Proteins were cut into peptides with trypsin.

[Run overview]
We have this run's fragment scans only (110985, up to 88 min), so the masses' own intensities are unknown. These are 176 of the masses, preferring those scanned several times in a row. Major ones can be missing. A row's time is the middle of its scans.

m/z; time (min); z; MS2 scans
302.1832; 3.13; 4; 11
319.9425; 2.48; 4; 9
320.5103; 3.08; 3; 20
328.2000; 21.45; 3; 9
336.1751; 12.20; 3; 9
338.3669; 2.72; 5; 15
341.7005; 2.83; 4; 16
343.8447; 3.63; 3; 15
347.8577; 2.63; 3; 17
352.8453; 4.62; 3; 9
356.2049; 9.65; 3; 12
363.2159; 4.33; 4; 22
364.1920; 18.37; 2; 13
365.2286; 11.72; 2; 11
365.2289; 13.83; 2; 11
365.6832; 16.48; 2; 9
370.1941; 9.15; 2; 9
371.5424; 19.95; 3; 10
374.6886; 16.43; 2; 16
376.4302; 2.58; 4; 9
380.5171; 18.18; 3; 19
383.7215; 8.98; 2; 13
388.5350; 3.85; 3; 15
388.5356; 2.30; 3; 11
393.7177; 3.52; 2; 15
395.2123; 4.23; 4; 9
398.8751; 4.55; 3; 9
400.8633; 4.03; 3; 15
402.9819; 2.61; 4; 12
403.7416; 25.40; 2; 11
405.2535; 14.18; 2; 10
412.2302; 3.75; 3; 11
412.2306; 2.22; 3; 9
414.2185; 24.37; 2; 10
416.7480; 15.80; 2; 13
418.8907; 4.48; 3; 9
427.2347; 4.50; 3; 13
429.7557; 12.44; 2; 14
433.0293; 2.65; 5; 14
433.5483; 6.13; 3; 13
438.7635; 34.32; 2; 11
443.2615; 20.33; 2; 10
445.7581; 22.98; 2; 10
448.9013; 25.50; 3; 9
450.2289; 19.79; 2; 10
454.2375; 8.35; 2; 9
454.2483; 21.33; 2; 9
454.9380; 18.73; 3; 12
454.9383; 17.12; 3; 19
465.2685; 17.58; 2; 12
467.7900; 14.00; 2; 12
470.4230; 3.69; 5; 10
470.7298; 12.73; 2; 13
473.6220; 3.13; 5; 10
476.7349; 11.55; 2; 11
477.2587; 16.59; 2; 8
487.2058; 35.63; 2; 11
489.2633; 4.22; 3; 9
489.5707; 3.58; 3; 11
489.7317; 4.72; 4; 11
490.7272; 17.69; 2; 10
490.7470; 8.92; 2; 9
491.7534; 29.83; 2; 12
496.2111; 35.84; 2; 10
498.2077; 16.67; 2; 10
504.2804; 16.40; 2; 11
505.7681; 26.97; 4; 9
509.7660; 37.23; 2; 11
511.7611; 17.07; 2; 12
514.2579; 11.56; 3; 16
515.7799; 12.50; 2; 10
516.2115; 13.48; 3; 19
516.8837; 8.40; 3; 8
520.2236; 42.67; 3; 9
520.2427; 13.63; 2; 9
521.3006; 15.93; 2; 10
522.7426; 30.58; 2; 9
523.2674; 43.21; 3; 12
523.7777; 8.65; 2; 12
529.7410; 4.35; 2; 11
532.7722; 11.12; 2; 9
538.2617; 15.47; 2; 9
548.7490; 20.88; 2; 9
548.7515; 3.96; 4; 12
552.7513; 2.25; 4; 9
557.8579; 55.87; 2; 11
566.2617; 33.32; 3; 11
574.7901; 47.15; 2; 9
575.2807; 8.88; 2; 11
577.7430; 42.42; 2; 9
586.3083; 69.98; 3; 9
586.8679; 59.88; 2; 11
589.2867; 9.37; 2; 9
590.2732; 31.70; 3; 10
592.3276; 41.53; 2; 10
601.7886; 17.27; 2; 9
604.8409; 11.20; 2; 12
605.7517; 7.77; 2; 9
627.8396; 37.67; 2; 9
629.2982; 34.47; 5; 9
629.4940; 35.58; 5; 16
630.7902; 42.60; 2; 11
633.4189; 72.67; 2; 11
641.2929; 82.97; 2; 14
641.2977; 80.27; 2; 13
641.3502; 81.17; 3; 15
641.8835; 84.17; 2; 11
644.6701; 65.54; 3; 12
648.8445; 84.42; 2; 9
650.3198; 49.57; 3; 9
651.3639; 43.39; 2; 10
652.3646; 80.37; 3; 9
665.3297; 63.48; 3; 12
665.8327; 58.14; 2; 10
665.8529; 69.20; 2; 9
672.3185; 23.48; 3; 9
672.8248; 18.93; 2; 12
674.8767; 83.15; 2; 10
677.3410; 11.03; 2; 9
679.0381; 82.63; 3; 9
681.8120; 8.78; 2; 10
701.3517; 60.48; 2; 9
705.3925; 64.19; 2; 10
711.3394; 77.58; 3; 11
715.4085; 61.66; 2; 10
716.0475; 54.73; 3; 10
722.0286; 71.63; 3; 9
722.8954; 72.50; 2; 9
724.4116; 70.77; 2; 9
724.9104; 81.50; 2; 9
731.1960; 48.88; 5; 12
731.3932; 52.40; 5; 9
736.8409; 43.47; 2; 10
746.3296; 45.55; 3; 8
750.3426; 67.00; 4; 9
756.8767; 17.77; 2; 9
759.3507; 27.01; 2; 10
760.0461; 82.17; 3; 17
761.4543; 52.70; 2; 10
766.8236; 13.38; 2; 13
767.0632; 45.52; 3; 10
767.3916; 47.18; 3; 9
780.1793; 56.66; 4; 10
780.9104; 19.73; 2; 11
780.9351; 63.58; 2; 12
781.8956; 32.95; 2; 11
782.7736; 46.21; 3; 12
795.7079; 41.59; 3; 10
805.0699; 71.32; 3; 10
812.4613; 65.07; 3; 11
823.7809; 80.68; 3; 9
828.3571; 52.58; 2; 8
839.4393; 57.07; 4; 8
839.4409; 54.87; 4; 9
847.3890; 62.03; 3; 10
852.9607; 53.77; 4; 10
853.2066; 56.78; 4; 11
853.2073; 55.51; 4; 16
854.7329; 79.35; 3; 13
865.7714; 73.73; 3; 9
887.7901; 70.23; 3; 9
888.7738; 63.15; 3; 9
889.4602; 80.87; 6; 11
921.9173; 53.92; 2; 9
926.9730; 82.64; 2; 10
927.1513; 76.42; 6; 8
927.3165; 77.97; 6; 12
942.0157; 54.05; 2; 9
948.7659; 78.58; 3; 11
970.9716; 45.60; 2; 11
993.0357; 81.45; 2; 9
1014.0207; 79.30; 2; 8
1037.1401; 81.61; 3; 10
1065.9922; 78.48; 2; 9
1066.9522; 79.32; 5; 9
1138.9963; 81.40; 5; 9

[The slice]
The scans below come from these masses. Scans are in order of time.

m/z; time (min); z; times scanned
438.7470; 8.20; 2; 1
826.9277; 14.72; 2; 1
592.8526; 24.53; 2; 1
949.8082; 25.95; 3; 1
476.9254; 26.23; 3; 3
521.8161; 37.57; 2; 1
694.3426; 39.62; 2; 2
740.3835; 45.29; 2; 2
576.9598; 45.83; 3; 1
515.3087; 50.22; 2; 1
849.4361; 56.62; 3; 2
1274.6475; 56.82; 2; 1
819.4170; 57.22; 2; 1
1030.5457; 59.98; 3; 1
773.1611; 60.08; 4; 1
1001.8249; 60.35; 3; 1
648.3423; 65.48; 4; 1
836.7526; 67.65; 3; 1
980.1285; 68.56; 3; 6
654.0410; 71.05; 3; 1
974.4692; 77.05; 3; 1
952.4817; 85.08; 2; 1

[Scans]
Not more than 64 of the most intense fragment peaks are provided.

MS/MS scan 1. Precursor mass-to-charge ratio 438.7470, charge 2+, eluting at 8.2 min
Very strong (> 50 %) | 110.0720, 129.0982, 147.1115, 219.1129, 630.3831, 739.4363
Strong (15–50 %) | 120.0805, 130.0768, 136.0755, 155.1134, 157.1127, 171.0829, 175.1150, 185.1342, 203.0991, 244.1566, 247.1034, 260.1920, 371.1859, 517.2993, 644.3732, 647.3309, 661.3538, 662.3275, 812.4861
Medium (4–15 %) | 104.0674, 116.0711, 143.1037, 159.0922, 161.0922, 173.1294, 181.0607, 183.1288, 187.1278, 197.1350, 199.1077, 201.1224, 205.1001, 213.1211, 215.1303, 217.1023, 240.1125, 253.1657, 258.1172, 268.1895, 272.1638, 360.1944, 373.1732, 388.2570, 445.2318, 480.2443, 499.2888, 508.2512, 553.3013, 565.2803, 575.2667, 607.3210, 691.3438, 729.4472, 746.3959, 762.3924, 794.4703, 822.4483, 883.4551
Fragment matches:
147.1115,y1
219.1129,a2
260.1920,y2
360.1944,b3
388.2570,y3
499.2888,y4-H2O
517.2993,y4
630.3831,y5
729.4472,y6
Rank 1: M[Oxidation]VIEQLK (0.99)

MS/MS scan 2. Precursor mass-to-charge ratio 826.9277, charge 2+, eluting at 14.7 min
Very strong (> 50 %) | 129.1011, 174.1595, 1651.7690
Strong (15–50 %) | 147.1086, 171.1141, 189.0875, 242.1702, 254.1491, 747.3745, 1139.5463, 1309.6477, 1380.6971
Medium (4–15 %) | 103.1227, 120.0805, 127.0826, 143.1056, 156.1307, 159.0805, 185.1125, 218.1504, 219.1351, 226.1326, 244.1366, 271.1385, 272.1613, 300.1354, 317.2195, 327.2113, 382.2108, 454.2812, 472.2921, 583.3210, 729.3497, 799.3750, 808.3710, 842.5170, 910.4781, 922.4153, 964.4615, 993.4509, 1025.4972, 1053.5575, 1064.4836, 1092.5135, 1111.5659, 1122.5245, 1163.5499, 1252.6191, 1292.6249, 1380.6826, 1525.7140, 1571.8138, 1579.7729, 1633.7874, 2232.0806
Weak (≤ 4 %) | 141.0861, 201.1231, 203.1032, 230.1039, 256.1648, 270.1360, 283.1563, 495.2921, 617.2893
Fragment matches:
129.1011,y1-H2O
201.1231,y2-NH3
218.1504,y2
254.1491,b3-H2O
272.1613,b3
317.2195,y3
382.2108,b5-H2O
454.2812,y4
495.2921,b6-H2O
583.3210,y5
910.4781,y8
1025.4972,y9
1122.5245,y10-NH3
1139.5463,y10
1252.6191,y11
1292.6249,y12-NH3
1309.6477,y12
1380.6826,y13
Rank 1: ASIAGLNDNNVEHVAK with an M+1 precursor (0.99)

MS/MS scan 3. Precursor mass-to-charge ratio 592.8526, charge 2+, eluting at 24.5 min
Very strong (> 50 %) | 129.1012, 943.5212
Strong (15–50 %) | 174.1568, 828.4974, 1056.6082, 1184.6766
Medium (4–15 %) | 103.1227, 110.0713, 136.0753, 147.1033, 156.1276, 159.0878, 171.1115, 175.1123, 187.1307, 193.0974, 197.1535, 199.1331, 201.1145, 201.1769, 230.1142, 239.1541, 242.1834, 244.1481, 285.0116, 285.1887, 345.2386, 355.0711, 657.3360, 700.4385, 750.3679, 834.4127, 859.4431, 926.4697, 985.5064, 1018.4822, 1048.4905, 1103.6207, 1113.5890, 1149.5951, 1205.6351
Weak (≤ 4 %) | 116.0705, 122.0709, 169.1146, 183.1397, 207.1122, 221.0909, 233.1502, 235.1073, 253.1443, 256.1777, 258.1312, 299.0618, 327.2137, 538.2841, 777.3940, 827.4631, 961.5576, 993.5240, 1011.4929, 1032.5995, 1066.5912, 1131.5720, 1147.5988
Fragment matches:
242.1834,b2
700.4385,y6
828.4974,y7
943.5212,y8
1056.6082,y9
Rank 1: KIDQDIALIR (0.90)

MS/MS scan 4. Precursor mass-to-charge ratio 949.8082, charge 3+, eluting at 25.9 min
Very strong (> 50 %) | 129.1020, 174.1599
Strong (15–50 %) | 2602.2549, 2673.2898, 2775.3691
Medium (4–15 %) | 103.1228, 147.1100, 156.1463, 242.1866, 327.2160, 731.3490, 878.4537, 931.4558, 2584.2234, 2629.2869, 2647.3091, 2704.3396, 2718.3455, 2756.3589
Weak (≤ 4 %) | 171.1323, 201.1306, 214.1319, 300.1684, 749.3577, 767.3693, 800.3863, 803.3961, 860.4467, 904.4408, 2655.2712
Fragment matches: nothing assigned
Rank 1: no reliable match

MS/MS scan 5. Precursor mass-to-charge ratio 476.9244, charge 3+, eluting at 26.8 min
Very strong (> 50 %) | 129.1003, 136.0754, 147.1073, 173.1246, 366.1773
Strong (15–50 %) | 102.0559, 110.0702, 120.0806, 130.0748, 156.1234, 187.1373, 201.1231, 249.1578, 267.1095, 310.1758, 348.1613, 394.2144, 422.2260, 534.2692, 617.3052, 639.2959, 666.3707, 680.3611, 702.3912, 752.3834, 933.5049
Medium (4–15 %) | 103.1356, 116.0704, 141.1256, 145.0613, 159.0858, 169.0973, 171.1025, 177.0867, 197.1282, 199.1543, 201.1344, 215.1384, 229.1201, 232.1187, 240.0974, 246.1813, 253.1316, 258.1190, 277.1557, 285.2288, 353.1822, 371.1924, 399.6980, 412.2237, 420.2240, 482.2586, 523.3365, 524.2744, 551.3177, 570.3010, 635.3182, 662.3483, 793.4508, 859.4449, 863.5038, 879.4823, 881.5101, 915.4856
Fragment matches:
102.0559,Imm-E
110.0702,Imm-H
136.0754,Imm-Y
232.1187,b4++
267.1095,b2
310.1758,y2
348.1613,b3-H2O
353.1822,internal LEQ-H2O
366.1773,b3
371.1924,internal LEQ
534.2692,b5
551.3177,y4
617.3052,b6-H2O
635.3182,b6
662.3483,y5-H2O
680.3611,y5
793.4508,y6
Rank 1: HEVPATLEQLYK with an M+1 precursor (0.99)

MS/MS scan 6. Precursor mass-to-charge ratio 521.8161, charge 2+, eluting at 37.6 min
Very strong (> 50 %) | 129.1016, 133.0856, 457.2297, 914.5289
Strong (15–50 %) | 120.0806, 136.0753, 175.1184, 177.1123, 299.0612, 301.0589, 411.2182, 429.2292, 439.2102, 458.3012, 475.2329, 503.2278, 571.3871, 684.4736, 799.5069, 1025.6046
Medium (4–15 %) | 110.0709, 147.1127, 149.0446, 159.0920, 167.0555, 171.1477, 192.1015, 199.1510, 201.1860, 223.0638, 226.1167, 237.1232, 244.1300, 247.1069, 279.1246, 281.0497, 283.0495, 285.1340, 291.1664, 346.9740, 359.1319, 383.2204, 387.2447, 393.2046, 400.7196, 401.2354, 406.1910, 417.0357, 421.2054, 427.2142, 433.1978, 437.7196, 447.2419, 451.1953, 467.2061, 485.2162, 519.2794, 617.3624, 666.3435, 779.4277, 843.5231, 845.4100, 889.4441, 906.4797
Fragment matches:
175.1184,y1
226.1167,b2-H2O
244.1300,b2
457.2297,internal DDLL
458.3012,y4
571.3871,y5
684.4736,y6
799.5069,y7
914.5289,y8
Rank 1: KDDLLALVR (0.99)

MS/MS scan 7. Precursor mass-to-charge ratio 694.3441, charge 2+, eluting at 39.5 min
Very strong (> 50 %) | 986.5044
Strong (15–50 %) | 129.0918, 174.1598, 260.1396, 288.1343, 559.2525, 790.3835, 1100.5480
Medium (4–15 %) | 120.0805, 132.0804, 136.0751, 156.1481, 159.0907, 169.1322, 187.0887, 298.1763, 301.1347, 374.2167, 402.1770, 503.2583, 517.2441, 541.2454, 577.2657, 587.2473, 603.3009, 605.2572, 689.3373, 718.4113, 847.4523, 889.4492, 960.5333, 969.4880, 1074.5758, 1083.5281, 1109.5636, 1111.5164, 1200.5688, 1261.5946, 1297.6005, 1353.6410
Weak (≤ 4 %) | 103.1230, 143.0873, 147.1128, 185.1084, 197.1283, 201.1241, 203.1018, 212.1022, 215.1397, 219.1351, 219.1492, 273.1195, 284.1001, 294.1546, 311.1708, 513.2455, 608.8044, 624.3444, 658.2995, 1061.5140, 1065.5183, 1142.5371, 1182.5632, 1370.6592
Fragment matches:
159.0907,Imm-W
169.1322,internal PV-CO
197.1283,internal PV
201.1241,internal VT
212.1022,internal NP
260.1396,a2
288.1343,b2
298.1763,internal PVT
311.1708,internal NPV
374.2167,y3
402.1770,b3
503.2583,y4
689.3373,y5
790.3835,y6
889.4492,y7
969.4880,y8-NH3
986.5044,y8
1083.5281,y9-NH3
1100.5480,y9
1142.5371,b9
Rank 1: TWNPVTWEQAR (0.99)

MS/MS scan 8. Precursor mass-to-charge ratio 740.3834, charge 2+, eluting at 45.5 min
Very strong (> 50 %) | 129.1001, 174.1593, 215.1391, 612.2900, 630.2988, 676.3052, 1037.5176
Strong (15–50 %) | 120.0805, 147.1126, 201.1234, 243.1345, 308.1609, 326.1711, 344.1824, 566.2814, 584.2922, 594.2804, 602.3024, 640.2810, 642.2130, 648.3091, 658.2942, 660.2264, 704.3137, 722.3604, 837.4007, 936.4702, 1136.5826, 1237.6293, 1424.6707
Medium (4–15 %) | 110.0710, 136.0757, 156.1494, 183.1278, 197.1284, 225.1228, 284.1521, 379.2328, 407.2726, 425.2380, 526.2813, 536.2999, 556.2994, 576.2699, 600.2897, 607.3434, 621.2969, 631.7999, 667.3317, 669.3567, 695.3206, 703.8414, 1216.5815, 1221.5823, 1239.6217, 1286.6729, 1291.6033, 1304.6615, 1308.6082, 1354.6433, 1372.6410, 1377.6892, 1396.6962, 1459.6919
Fragment matches:
120.0805,Imm-F
147.1126,y1
215.1391,a2
225.1228,b2-H2O
243.1345,b2
326.1711,b3-H2O
344.1824,b3
425.2380,b4-H2O
526.2813,b5-H2O
607.3434,y5
837.4007,y7
936.4702,y8
1037.5176,y9
1136.5826,y10
1237.6293,y11
Rank 1: ELTVTVDDAEFIK (0.99)

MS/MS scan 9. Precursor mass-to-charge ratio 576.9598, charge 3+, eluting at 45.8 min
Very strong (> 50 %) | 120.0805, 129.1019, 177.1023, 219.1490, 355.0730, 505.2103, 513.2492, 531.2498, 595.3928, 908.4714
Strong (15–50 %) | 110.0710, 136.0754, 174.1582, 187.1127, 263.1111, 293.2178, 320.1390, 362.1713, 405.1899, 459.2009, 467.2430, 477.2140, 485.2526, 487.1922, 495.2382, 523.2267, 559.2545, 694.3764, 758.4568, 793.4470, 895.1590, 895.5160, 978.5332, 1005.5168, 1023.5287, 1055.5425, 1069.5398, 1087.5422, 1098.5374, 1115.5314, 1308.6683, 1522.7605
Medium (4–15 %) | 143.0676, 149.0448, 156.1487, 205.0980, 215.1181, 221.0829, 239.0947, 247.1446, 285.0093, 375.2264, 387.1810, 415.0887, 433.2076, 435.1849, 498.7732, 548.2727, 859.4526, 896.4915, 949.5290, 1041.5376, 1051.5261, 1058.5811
Fragment matches:
110.0710,Imm-H
120.0805,Imm-F
136.0754,Imm-Y
177.1023,a2
205.0980,b2
362.1713,internal FDV
595.3928,y5
758.4568,y6
895.5160,y7
1058.5811,y8
1308.6683,y10
1522.7605,y12
Rank 1: GFDVSYYHYPLIPR with an M+2 precursor (0.85); alternatively anything else (0.15)

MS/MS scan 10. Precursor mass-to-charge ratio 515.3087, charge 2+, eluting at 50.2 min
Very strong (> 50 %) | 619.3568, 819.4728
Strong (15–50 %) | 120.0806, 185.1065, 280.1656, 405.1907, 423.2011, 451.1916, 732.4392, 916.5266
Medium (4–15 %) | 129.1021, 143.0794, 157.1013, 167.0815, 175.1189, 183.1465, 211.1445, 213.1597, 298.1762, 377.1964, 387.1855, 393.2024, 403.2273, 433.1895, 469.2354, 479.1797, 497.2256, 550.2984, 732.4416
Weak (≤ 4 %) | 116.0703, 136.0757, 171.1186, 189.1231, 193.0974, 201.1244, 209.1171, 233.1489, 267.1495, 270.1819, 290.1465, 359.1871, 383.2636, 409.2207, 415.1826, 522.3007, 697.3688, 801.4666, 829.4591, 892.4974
Fragment matches:
120.0806,Imm-F
175.1189,y1
183.1465,a2
201.1244,internal SL
211.1445,b2
270.1819,a3
280.1656,b3-H2O
298.1762,b3
409.2207,y3
522.3007,y4
619.3568,y5
732.4392,y6
801.4666,y7-H2O
819.4728,y7
916.5266,y8
Rank 1: IPSLPISFR (0.99)

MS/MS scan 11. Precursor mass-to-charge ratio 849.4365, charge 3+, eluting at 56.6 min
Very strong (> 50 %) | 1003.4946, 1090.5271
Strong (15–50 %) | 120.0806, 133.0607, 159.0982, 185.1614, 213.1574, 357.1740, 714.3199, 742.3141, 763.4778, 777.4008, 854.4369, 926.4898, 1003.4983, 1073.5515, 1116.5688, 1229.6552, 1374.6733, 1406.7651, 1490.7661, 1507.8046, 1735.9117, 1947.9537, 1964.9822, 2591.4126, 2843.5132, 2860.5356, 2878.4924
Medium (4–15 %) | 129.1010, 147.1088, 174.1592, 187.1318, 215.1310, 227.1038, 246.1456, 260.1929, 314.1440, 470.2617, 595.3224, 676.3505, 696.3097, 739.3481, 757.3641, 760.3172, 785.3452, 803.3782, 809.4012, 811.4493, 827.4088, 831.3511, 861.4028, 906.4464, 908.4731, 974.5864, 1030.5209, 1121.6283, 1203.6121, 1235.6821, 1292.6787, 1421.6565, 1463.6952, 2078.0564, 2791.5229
Fragment matches:
120.0806,Imm-F
129.1010,y1-H2O
185.1614,a2
213.1574,b2
260.1929,y2
676.3505,y6
777.4008,y7
809.4012,b8-H2O
827.4088,b8
906.4464,y8
908.4731,b9-H2O
926.4898,b9
1003.4946,y9
1073.5515,b10
1090.5271,y10
1203.6121,y11
1229.6552,b12
1374.6733,y13
Rank 1: IVVDPESSVFVGNLSPETTAEDLK (0.99)

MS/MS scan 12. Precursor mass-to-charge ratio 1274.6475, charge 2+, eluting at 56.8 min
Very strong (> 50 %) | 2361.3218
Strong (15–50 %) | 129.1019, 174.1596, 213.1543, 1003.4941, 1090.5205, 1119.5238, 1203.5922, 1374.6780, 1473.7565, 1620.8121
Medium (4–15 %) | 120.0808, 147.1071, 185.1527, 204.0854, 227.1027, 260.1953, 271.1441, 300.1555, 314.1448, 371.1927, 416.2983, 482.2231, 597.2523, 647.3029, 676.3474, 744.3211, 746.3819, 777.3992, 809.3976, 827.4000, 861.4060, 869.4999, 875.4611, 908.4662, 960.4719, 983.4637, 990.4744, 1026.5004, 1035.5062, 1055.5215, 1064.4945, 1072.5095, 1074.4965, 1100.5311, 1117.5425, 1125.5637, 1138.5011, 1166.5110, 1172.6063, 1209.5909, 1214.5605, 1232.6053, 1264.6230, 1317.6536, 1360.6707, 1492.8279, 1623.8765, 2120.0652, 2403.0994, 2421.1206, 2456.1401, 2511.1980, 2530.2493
Fragment matches:
120.0808,Imm-F
129.1019,y1-H2O
260.1953,y2
647.3029,internal PESSVF
676.3474,y6
777.3992,y7
809.3976,b8-H2O
827.4000,b8
908.4662,b9-H2O
1003.4941,y9
1055.5215,b10-H2O
1072.5095,y10-H2O
1090.5205,y10
1172.6063,b11
1203.5922,y11
1264.6230,precursor-H2O++
1317.6536,y12
1374.6780,y13
1473.7565,y14
1620.8121,y15
2120.0652,y20
Rank 1: IVVDPESSVFVGNLSPETTAEDLK with an M+2 precursor (0.99)

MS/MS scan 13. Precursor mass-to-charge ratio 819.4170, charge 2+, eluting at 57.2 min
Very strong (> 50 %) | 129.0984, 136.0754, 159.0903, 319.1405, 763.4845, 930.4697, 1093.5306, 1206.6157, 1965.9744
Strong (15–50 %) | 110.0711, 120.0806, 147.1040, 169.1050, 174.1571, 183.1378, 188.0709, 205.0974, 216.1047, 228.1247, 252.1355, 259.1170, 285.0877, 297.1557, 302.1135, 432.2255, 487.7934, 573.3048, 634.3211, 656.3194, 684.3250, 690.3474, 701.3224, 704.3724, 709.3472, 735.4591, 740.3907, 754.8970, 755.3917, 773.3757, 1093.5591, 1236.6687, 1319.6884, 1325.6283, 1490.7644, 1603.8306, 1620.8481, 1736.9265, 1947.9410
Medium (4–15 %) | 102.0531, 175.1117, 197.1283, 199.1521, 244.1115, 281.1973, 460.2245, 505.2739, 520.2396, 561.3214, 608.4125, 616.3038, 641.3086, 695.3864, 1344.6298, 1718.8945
Fragment matches:
136.0754,Imm-Y
159.0903,Imm-W
205.0974,y1
297.1557,internal PAQ
302.1135,y2-NH3
319.1405,y2
432.2255,y3
505.2739,b4
573.3048,internal PAQYL
616.3038,b5-H2O
634.3211,b5
930.4697,b8
1093.5306,b9
1206.6157,b10
Rank 1: KYNVEPAQYLINW (0.99)

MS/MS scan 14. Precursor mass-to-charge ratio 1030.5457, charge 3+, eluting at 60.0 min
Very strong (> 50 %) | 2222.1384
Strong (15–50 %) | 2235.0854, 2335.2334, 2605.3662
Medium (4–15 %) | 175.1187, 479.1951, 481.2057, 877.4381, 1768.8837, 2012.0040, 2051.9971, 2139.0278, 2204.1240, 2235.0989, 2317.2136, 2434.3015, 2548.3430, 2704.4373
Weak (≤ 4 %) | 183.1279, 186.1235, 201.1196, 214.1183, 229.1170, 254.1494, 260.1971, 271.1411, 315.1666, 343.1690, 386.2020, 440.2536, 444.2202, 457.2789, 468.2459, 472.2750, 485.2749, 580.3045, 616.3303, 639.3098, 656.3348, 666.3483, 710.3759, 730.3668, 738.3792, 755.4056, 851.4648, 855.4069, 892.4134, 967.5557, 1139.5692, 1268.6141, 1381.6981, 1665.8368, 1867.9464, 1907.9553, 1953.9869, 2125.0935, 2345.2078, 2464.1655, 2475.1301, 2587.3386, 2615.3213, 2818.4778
Fragment matches:
175.1187,y1
186.1235,internal NV-CO
214.1183,internal NV
229.1170,internal VE
254.1494,b3-H2O
271.1411,internal NVG
315.1666,internal SLN
386.2020,b4
444.2202,y4
457.2789,a5
468.2459,b5-NH3
485.2749,b5
639.3098,b7-NH3
656.3348,b7
738.3792,b8-NH3
755.4056,b8
851.4648,b9-NH3
1768.8837,y16
1867.9464,y17
2012.0040,y19
2125.0935,y20
2204.1240,y21-H2O
2222.1384,y21
2317.2136,y22-H2O
2335.2334,y22
2434.3015,y23
2548.3430,y24
2587.3386,y25-H2O
2605.3662,y25
2704.4373,y26
2818.4778,y27
Rank 1: ASLNVGNVLPLGSVPEGTIISNVEERPGDR (0.90)

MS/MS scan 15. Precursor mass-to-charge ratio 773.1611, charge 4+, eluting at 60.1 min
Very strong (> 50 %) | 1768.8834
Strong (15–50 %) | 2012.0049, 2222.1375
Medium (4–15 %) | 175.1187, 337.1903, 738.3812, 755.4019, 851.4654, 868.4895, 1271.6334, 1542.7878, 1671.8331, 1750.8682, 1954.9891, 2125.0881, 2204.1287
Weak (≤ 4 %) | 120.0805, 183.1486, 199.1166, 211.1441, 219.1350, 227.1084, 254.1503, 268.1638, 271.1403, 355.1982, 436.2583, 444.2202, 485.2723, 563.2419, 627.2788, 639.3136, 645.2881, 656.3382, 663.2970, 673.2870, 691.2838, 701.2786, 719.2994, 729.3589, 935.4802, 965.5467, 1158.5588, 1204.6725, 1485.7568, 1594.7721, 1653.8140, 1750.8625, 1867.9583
The same neutral mass as scan 14, in a different charge state and at about the same time. Recurring here: scan 14's b8, y1, y4, y16, y17, y19, y20 and y21.
Fragment matches:
175.1187,y1
183.1486,internal LP-CO
211.1441,internal LP
254.1503,b3-H2O
268.1638,internal PLG
271.1403,internal NVG
355.1982,internal PLGS
444.2202,y4
485.2723,b5
639.3136,b7-NH3
656.3382,b7
729.3589,y6
738.3812,b8-NH3
755.4019,b8
851.4654,b9-NH3
868.4895,b9
965.5467,b10
1158.5588,y10
1204.6725,b13-H2O
1271.6334,y11
1485.7568,y13
1542.7878,y14
1653.8140,y15-H2O
1671.8331,y15
1750.8682,y16-H2O
1768.8834,y16
1867.9583,y17
1954.9891,y18
2012.0049,y19
2125.0881,y20
2204.1287,y21-H2O
2222.1375,y21
Rank 1: ASLNVGNVLPLGSVPEGTIISNVEERPGDR (0.99)

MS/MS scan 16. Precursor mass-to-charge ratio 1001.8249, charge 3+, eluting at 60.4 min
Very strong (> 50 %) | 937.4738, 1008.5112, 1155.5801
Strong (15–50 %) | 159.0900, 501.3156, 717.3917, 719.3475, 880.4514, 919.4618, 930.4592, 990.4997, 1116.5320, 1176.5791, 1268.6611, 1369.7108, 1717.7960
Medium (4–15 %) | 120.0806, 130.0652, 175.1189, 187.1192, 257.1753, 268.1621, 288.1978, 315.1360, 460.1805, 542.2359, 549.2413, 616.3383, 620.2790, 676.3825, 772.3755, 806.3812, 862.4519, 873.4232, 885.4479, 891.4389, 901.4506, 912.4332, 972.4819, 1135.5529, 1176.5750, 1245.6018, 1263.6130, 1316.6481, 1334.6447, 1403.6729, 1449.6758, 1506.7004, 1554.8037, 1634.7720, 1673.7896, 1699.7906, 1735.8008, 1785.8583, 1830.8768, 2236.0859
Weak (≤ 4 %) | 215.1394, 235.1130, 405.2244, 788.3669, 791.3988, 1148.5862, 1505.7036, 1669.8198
Fragment matches:
120.0806,Imm-F
159.0900,Imm-W
175.1189,y1
215.1394,internal TL
405.2244,internal PHAV
460.1805,internal WSAD
501.3156,y4
549.2413,b5
616.3383,y5
620.2790,b6
717.3917,y6
719.3475,b7
788.3669,b8-H2O
806.3812,b8
880.4514,y7
901.4506,b9-H2O
919.4618,b9
937.4738,y8
972.4819,b10-H2O
990.4997,b10
1008.5112,y9
1148.5862,a11
1155.5801,y10
1176.5791,b11
1245.6018,b12-H2O
1263.6130,b12
1268.6611,y11
1316.6481,b13-H2O
1334.6447,b13
1369.7108,y12
1449.6758,b14
1506.7004,b15
1554.8037,y14
1669.8198,y15
1717.7960,b17-H2O
1735.8008,b17
1830.8768,b18-H2O
Rank 1: AQDPHAVSLAWSADGQTLFAGYTDNVIR (0.99)

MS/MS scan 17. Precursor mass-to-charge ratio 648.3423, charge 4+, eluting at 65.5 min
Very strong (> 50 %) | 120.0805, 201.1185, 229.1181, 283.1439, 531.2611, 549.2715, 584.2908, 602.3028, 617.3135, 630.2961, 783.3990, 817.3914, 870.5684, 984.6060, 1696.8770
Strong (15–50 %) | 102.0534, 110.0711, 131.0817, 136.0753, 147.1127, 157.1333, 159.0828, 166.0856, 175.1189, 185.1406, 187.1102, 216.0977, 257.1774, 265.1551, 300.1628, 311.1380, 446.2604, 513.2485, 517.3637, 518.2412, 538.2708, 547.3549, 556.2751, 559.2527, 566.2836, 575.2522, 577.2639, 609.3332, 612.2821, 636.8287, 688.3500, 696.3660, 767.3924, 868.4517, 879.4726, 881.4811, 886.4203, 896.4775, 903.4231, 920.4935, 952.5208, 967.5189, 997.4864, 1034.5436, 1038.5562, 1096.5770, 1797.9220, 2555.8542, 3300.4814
Fragment matches:
102.0534,Imm-E
110.0711,Imm-H
120.0805,Imm-F
175.1189,y1
229.1181,b2
636.8287,y10++
920.4935,y7
1034.5436,y8
1696.8770,y14
1797.9220,y15
Rank 1: LDALLEHTPIVDTHNDFAWLIR with an M+1 precursor (0.90)

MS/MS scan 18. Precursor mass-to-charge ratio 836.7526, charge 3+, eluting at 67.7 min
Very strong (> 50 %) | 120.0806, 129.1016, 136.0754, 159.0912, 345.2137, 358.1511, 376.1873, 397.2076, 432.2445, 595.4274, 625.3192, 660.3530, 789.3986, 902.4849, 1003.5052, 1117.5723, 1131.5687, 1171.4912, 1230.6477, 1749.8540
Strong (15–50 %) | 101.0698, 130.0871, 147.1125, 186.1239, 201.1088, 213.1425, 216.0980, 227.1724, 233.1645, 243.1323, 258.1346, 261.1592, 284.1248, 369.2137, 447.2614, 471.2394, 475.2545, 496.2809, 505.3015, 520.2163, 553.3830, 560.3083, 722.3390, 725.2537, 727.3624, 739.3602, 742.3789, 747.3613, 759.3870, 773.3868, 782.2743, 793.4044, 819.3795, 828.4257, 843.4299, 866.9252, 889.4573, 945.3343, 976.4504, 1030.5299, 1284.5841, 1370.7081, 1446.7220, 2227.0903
Fragment matches:
101.0698,Imm-Q
120.0806,Imm-F
129.1016,y1-H2O
130.0871,y1-NH3
147.1125,y1
233.1645,a2
261.1592,b2
376.1873,b3
447.2614,a4
475.2545,b4
560.3083,y5
742.3789,b7-NH3
866.9252,y16-NH3++
889.4573,y8
1003.5052,y9
1131.5687,b11
1230.6477,y11
1749.8540,y16
Rank 1: LFDVIGNPAFGM[Oxidation]VQNDLTGNIEK (0.90)

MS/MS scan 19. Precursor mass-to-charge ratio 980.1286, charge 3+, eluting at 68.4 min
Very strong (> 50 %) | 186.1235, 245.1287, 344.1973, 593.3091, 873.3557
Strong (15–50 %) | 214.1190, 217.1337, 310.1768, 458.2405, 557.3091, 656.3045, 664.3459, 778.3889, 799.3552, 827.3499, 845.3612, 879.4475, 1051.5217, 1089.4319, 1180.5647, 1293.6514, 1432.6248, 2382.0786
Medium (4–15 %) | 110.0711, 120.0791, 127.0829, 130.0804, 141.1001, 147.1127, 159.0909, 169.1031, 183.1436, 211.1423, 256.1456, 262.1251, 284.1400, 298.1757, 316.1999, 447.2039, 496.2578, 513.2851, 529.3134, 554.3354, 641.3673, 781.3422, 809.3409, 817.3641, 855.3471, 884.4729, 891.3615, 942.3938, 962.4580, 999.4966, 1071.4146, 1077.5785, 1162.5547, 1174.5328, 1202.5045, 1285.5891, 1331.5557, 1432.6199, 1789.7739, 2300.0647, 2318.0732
Fragment matches:
120.0791,Imm-F
147.1127,y1
159.0909,Imm-W
186.1235,a2
211.1423,internal PI
214.1190,b2
217.1337,internal PF-CO
245.1287,internal PF
256.1456,internal PW-CO
284.1400,internal PW
298.1757,internal PIS
310.1768,y2
344.1973,internal VPF
447.2039,internal PWY
458.2405,b4
496.2578,y3
529.3134,a5
554.3354,internal PFVPI
557.3091,b5
593.3091,y4
641.3673,internal PFVPIS
656.3045,internal PISGWN[Deamidated]
664.3459,y5
778.3889,y6
1051.5217,y9
1162.5547,y10-H2O
1180.5647,y10
1293.6514,y11
2318.0732,y21-CH4SO
2382.0786,y21
Rank 1: NVPFVPISGWN[Deamidated]GDNM[Oxidation]IEATTNAPWYK (0.50); alternatively NVPFVP[Oxidation]ISGWN[Deamidated]GDNMIEATTNAPWYK (0.20); alternatively NVPFVPISGWNGDN[Deamidated]M[Oxidation]IEATTNAPWYK (0.10); alternatively NVPFVPISGW[Oxidation]N[Deamidated]GDNMIEATTNAPWYK (0.10)

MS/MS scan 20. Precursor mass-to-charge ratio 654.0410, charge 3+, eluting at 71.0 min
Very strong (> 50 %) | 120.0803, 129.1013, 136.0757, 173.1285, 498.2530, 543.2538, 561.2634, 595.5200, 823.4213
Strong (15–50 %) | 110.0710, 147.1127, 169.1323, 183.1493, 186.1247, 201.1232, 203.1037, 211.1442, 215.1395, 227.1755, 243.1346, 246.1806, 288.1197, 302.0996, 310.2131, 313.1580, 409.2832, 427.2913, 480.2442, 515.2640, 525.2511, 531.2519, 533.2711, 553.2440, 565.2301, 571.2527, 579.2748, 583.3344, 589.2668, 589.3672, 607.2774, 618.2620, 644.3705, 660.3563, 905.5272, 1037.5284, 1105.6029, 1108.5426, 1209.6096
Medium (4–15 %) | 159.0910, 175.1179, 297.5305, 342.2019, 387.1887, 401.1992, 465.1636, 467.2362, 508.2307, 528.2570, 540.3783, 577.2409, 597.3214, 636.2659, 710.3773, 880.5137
Fragment matches:
129.1013,y1-H2O
136.0757,Imm-Y
147.1127,y1
227.1755,b2
246.1806,y2
288.1197,internal TAD
302.0996,internal ADD
310.2131,b3-H2O
387.1887,internal TADV
409.2832,b4-H2O
427.2913,b4
465.1636,internal YADD
498.2530,internal PLTAD
540.3783,b5
597.3214,internal PLTADV
660.3563,y6
710.3773,y13++
823.4213,y7
1037.5284,y9
1108.5426,y10
1209.6096,y11
Rank 1: IITVIPLTADVYADDIVK with an M+1 precursor (0.99)

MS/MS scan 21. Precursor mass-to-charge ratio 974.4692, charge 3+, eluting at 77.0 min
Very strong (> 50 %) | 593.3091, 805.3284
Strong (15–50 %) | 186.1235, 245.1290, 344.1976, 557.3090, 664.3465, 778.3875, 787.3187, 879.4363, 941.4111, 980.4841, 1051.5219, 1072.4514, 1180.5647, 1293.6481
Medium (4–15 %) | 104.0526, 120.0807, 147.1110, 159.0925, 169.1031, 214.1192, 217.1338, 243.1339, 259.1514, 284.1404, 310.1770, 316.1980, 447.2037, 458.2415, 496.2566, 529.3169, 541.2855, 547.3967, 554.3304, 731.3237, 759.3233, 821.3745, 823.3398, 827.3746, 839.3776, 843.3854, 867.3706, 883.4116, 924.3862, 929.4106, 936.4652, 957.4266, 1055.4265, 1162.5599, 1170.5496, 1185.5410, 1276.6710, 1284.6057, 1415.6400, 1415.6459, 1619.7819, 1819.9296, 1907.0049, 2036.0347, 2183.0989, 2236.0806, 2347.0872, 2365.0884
Fragment matches:
104.0526,Imm-M
120.0807,Imm-F
147.1110,y1
159.0925,Imm-W
186.1235,a2
214.1192,b2
217.1338,internal PF-CO
243.1339,internal IE
245.1290,internal PF
284.1404,internal PW
310.1770,y2
344.1976,internal VPF
447.2037,internal PWY
458.2415,b4
496.2566,y3
529.3169,a5
554.3304,internal PFVPI
557.3090,b5
593.3091,y4
664.3465,y5
778.3875,y6
879.4363,y7
980.4841,y8
1051.5219,y9
1162.5599,y10-H2O
1180.5647,y10
1293.6481,y11
2347.0872,y21-H2O
2365.0884,y21
Rank 1: NVPFVPISGWNGDNMIEATTNAPWYK (0.99)

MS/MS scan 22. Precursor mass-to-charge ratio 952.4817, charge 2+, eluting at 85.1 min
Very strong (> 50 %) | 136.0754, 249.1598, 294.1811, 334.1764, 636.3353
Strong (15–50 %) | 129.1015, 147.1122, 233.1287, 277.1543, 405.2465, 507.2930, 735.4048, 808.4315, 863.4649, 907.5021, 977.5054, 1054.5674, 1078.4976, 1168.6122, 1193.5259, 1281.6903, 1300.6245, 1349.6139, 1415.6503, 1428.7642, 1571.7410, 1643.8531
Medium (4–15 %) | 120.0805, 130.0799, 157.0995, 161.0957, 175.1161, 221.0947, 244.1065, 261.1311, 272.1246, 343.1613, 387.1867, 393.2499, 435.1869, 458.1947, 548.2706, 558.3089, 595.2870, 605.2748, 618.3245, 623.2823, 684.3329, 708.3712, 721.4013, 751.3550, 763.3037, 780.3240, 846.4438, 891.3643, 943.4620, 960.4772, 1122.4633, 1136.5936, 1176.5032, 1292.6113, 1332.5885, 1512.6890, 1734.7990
Fragment matches:
120.0805,Imm-F
136.0754,Imm-Y
175.1161,y1
233.1287,a2
334.1764,internal FVS
595.2870,a6
605.2748,b6-H2O
623.2823,b6
721.4013,y7
808.4315,y8
907.5021,y9
1054.5674,y10
1168.6122,y11
1281.6903,y12
1428.7642,y13
1643.8531,y16
Rank 1: PYGGTFLNFVSYAAGALR (0.90)

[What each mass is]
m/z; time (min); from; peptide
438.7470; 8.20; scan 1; M[Oxidation]VIEQLK
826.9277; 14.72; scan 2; ASIAGLNDNNVEHVAK with an M+1 precursor
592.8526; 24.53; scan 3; KIDQDIALIR
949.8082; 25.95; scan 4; not assigned
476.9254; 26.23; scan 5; HEVPATLEQLYK with an M+1 precursor
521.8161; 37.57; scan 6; KDDLLALVR
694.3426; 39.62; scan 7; TWNPVTWEQAR
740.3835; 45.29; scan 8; ELTVTVDDAEFIK
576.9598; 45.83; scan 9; GFDVSYYHYPLIPR with an M+2 precursor
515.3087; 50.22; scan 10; IPSLPISFR
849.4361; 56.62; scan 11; IVVDPESSVFVGNLSPETTAEDLK
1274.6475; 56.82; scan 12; IVVDPESSVFVGNLSPETTAEDLK with an M+2 precursor
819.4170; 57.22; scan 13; KYNVEPAQYLINW
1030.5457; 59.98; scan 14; ASLNVGNVLPLGSVPEGTIISNVEERPGDR
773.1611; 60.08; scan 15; ASLNVGNVLPLGSVPEGTIISNVEERPGDR
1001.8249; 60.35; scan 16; AQDPHAVSLAWSADGQTLFAGYTDNVIR
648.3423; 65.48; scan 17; LDALLEHTPIVDTHNDFAWLIR with an M+1 precursor
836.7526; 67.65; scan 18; LFDVIGNPAFGM[Oxidation]VQNDLTGNIEK
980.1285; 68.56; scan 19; NVPFVPISGWN[Deamidated]GDNM[Oxidation]IEATTNAPWYK (site uncertain)
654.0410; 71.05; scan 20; IITVIPLTADVYADDIVK with an M+1 precursor
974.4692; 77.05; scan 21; NVPFVPISGWNGDNMIEATTNAPWYK
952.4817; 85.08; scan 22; PYGGTFLNFVSYAAGALR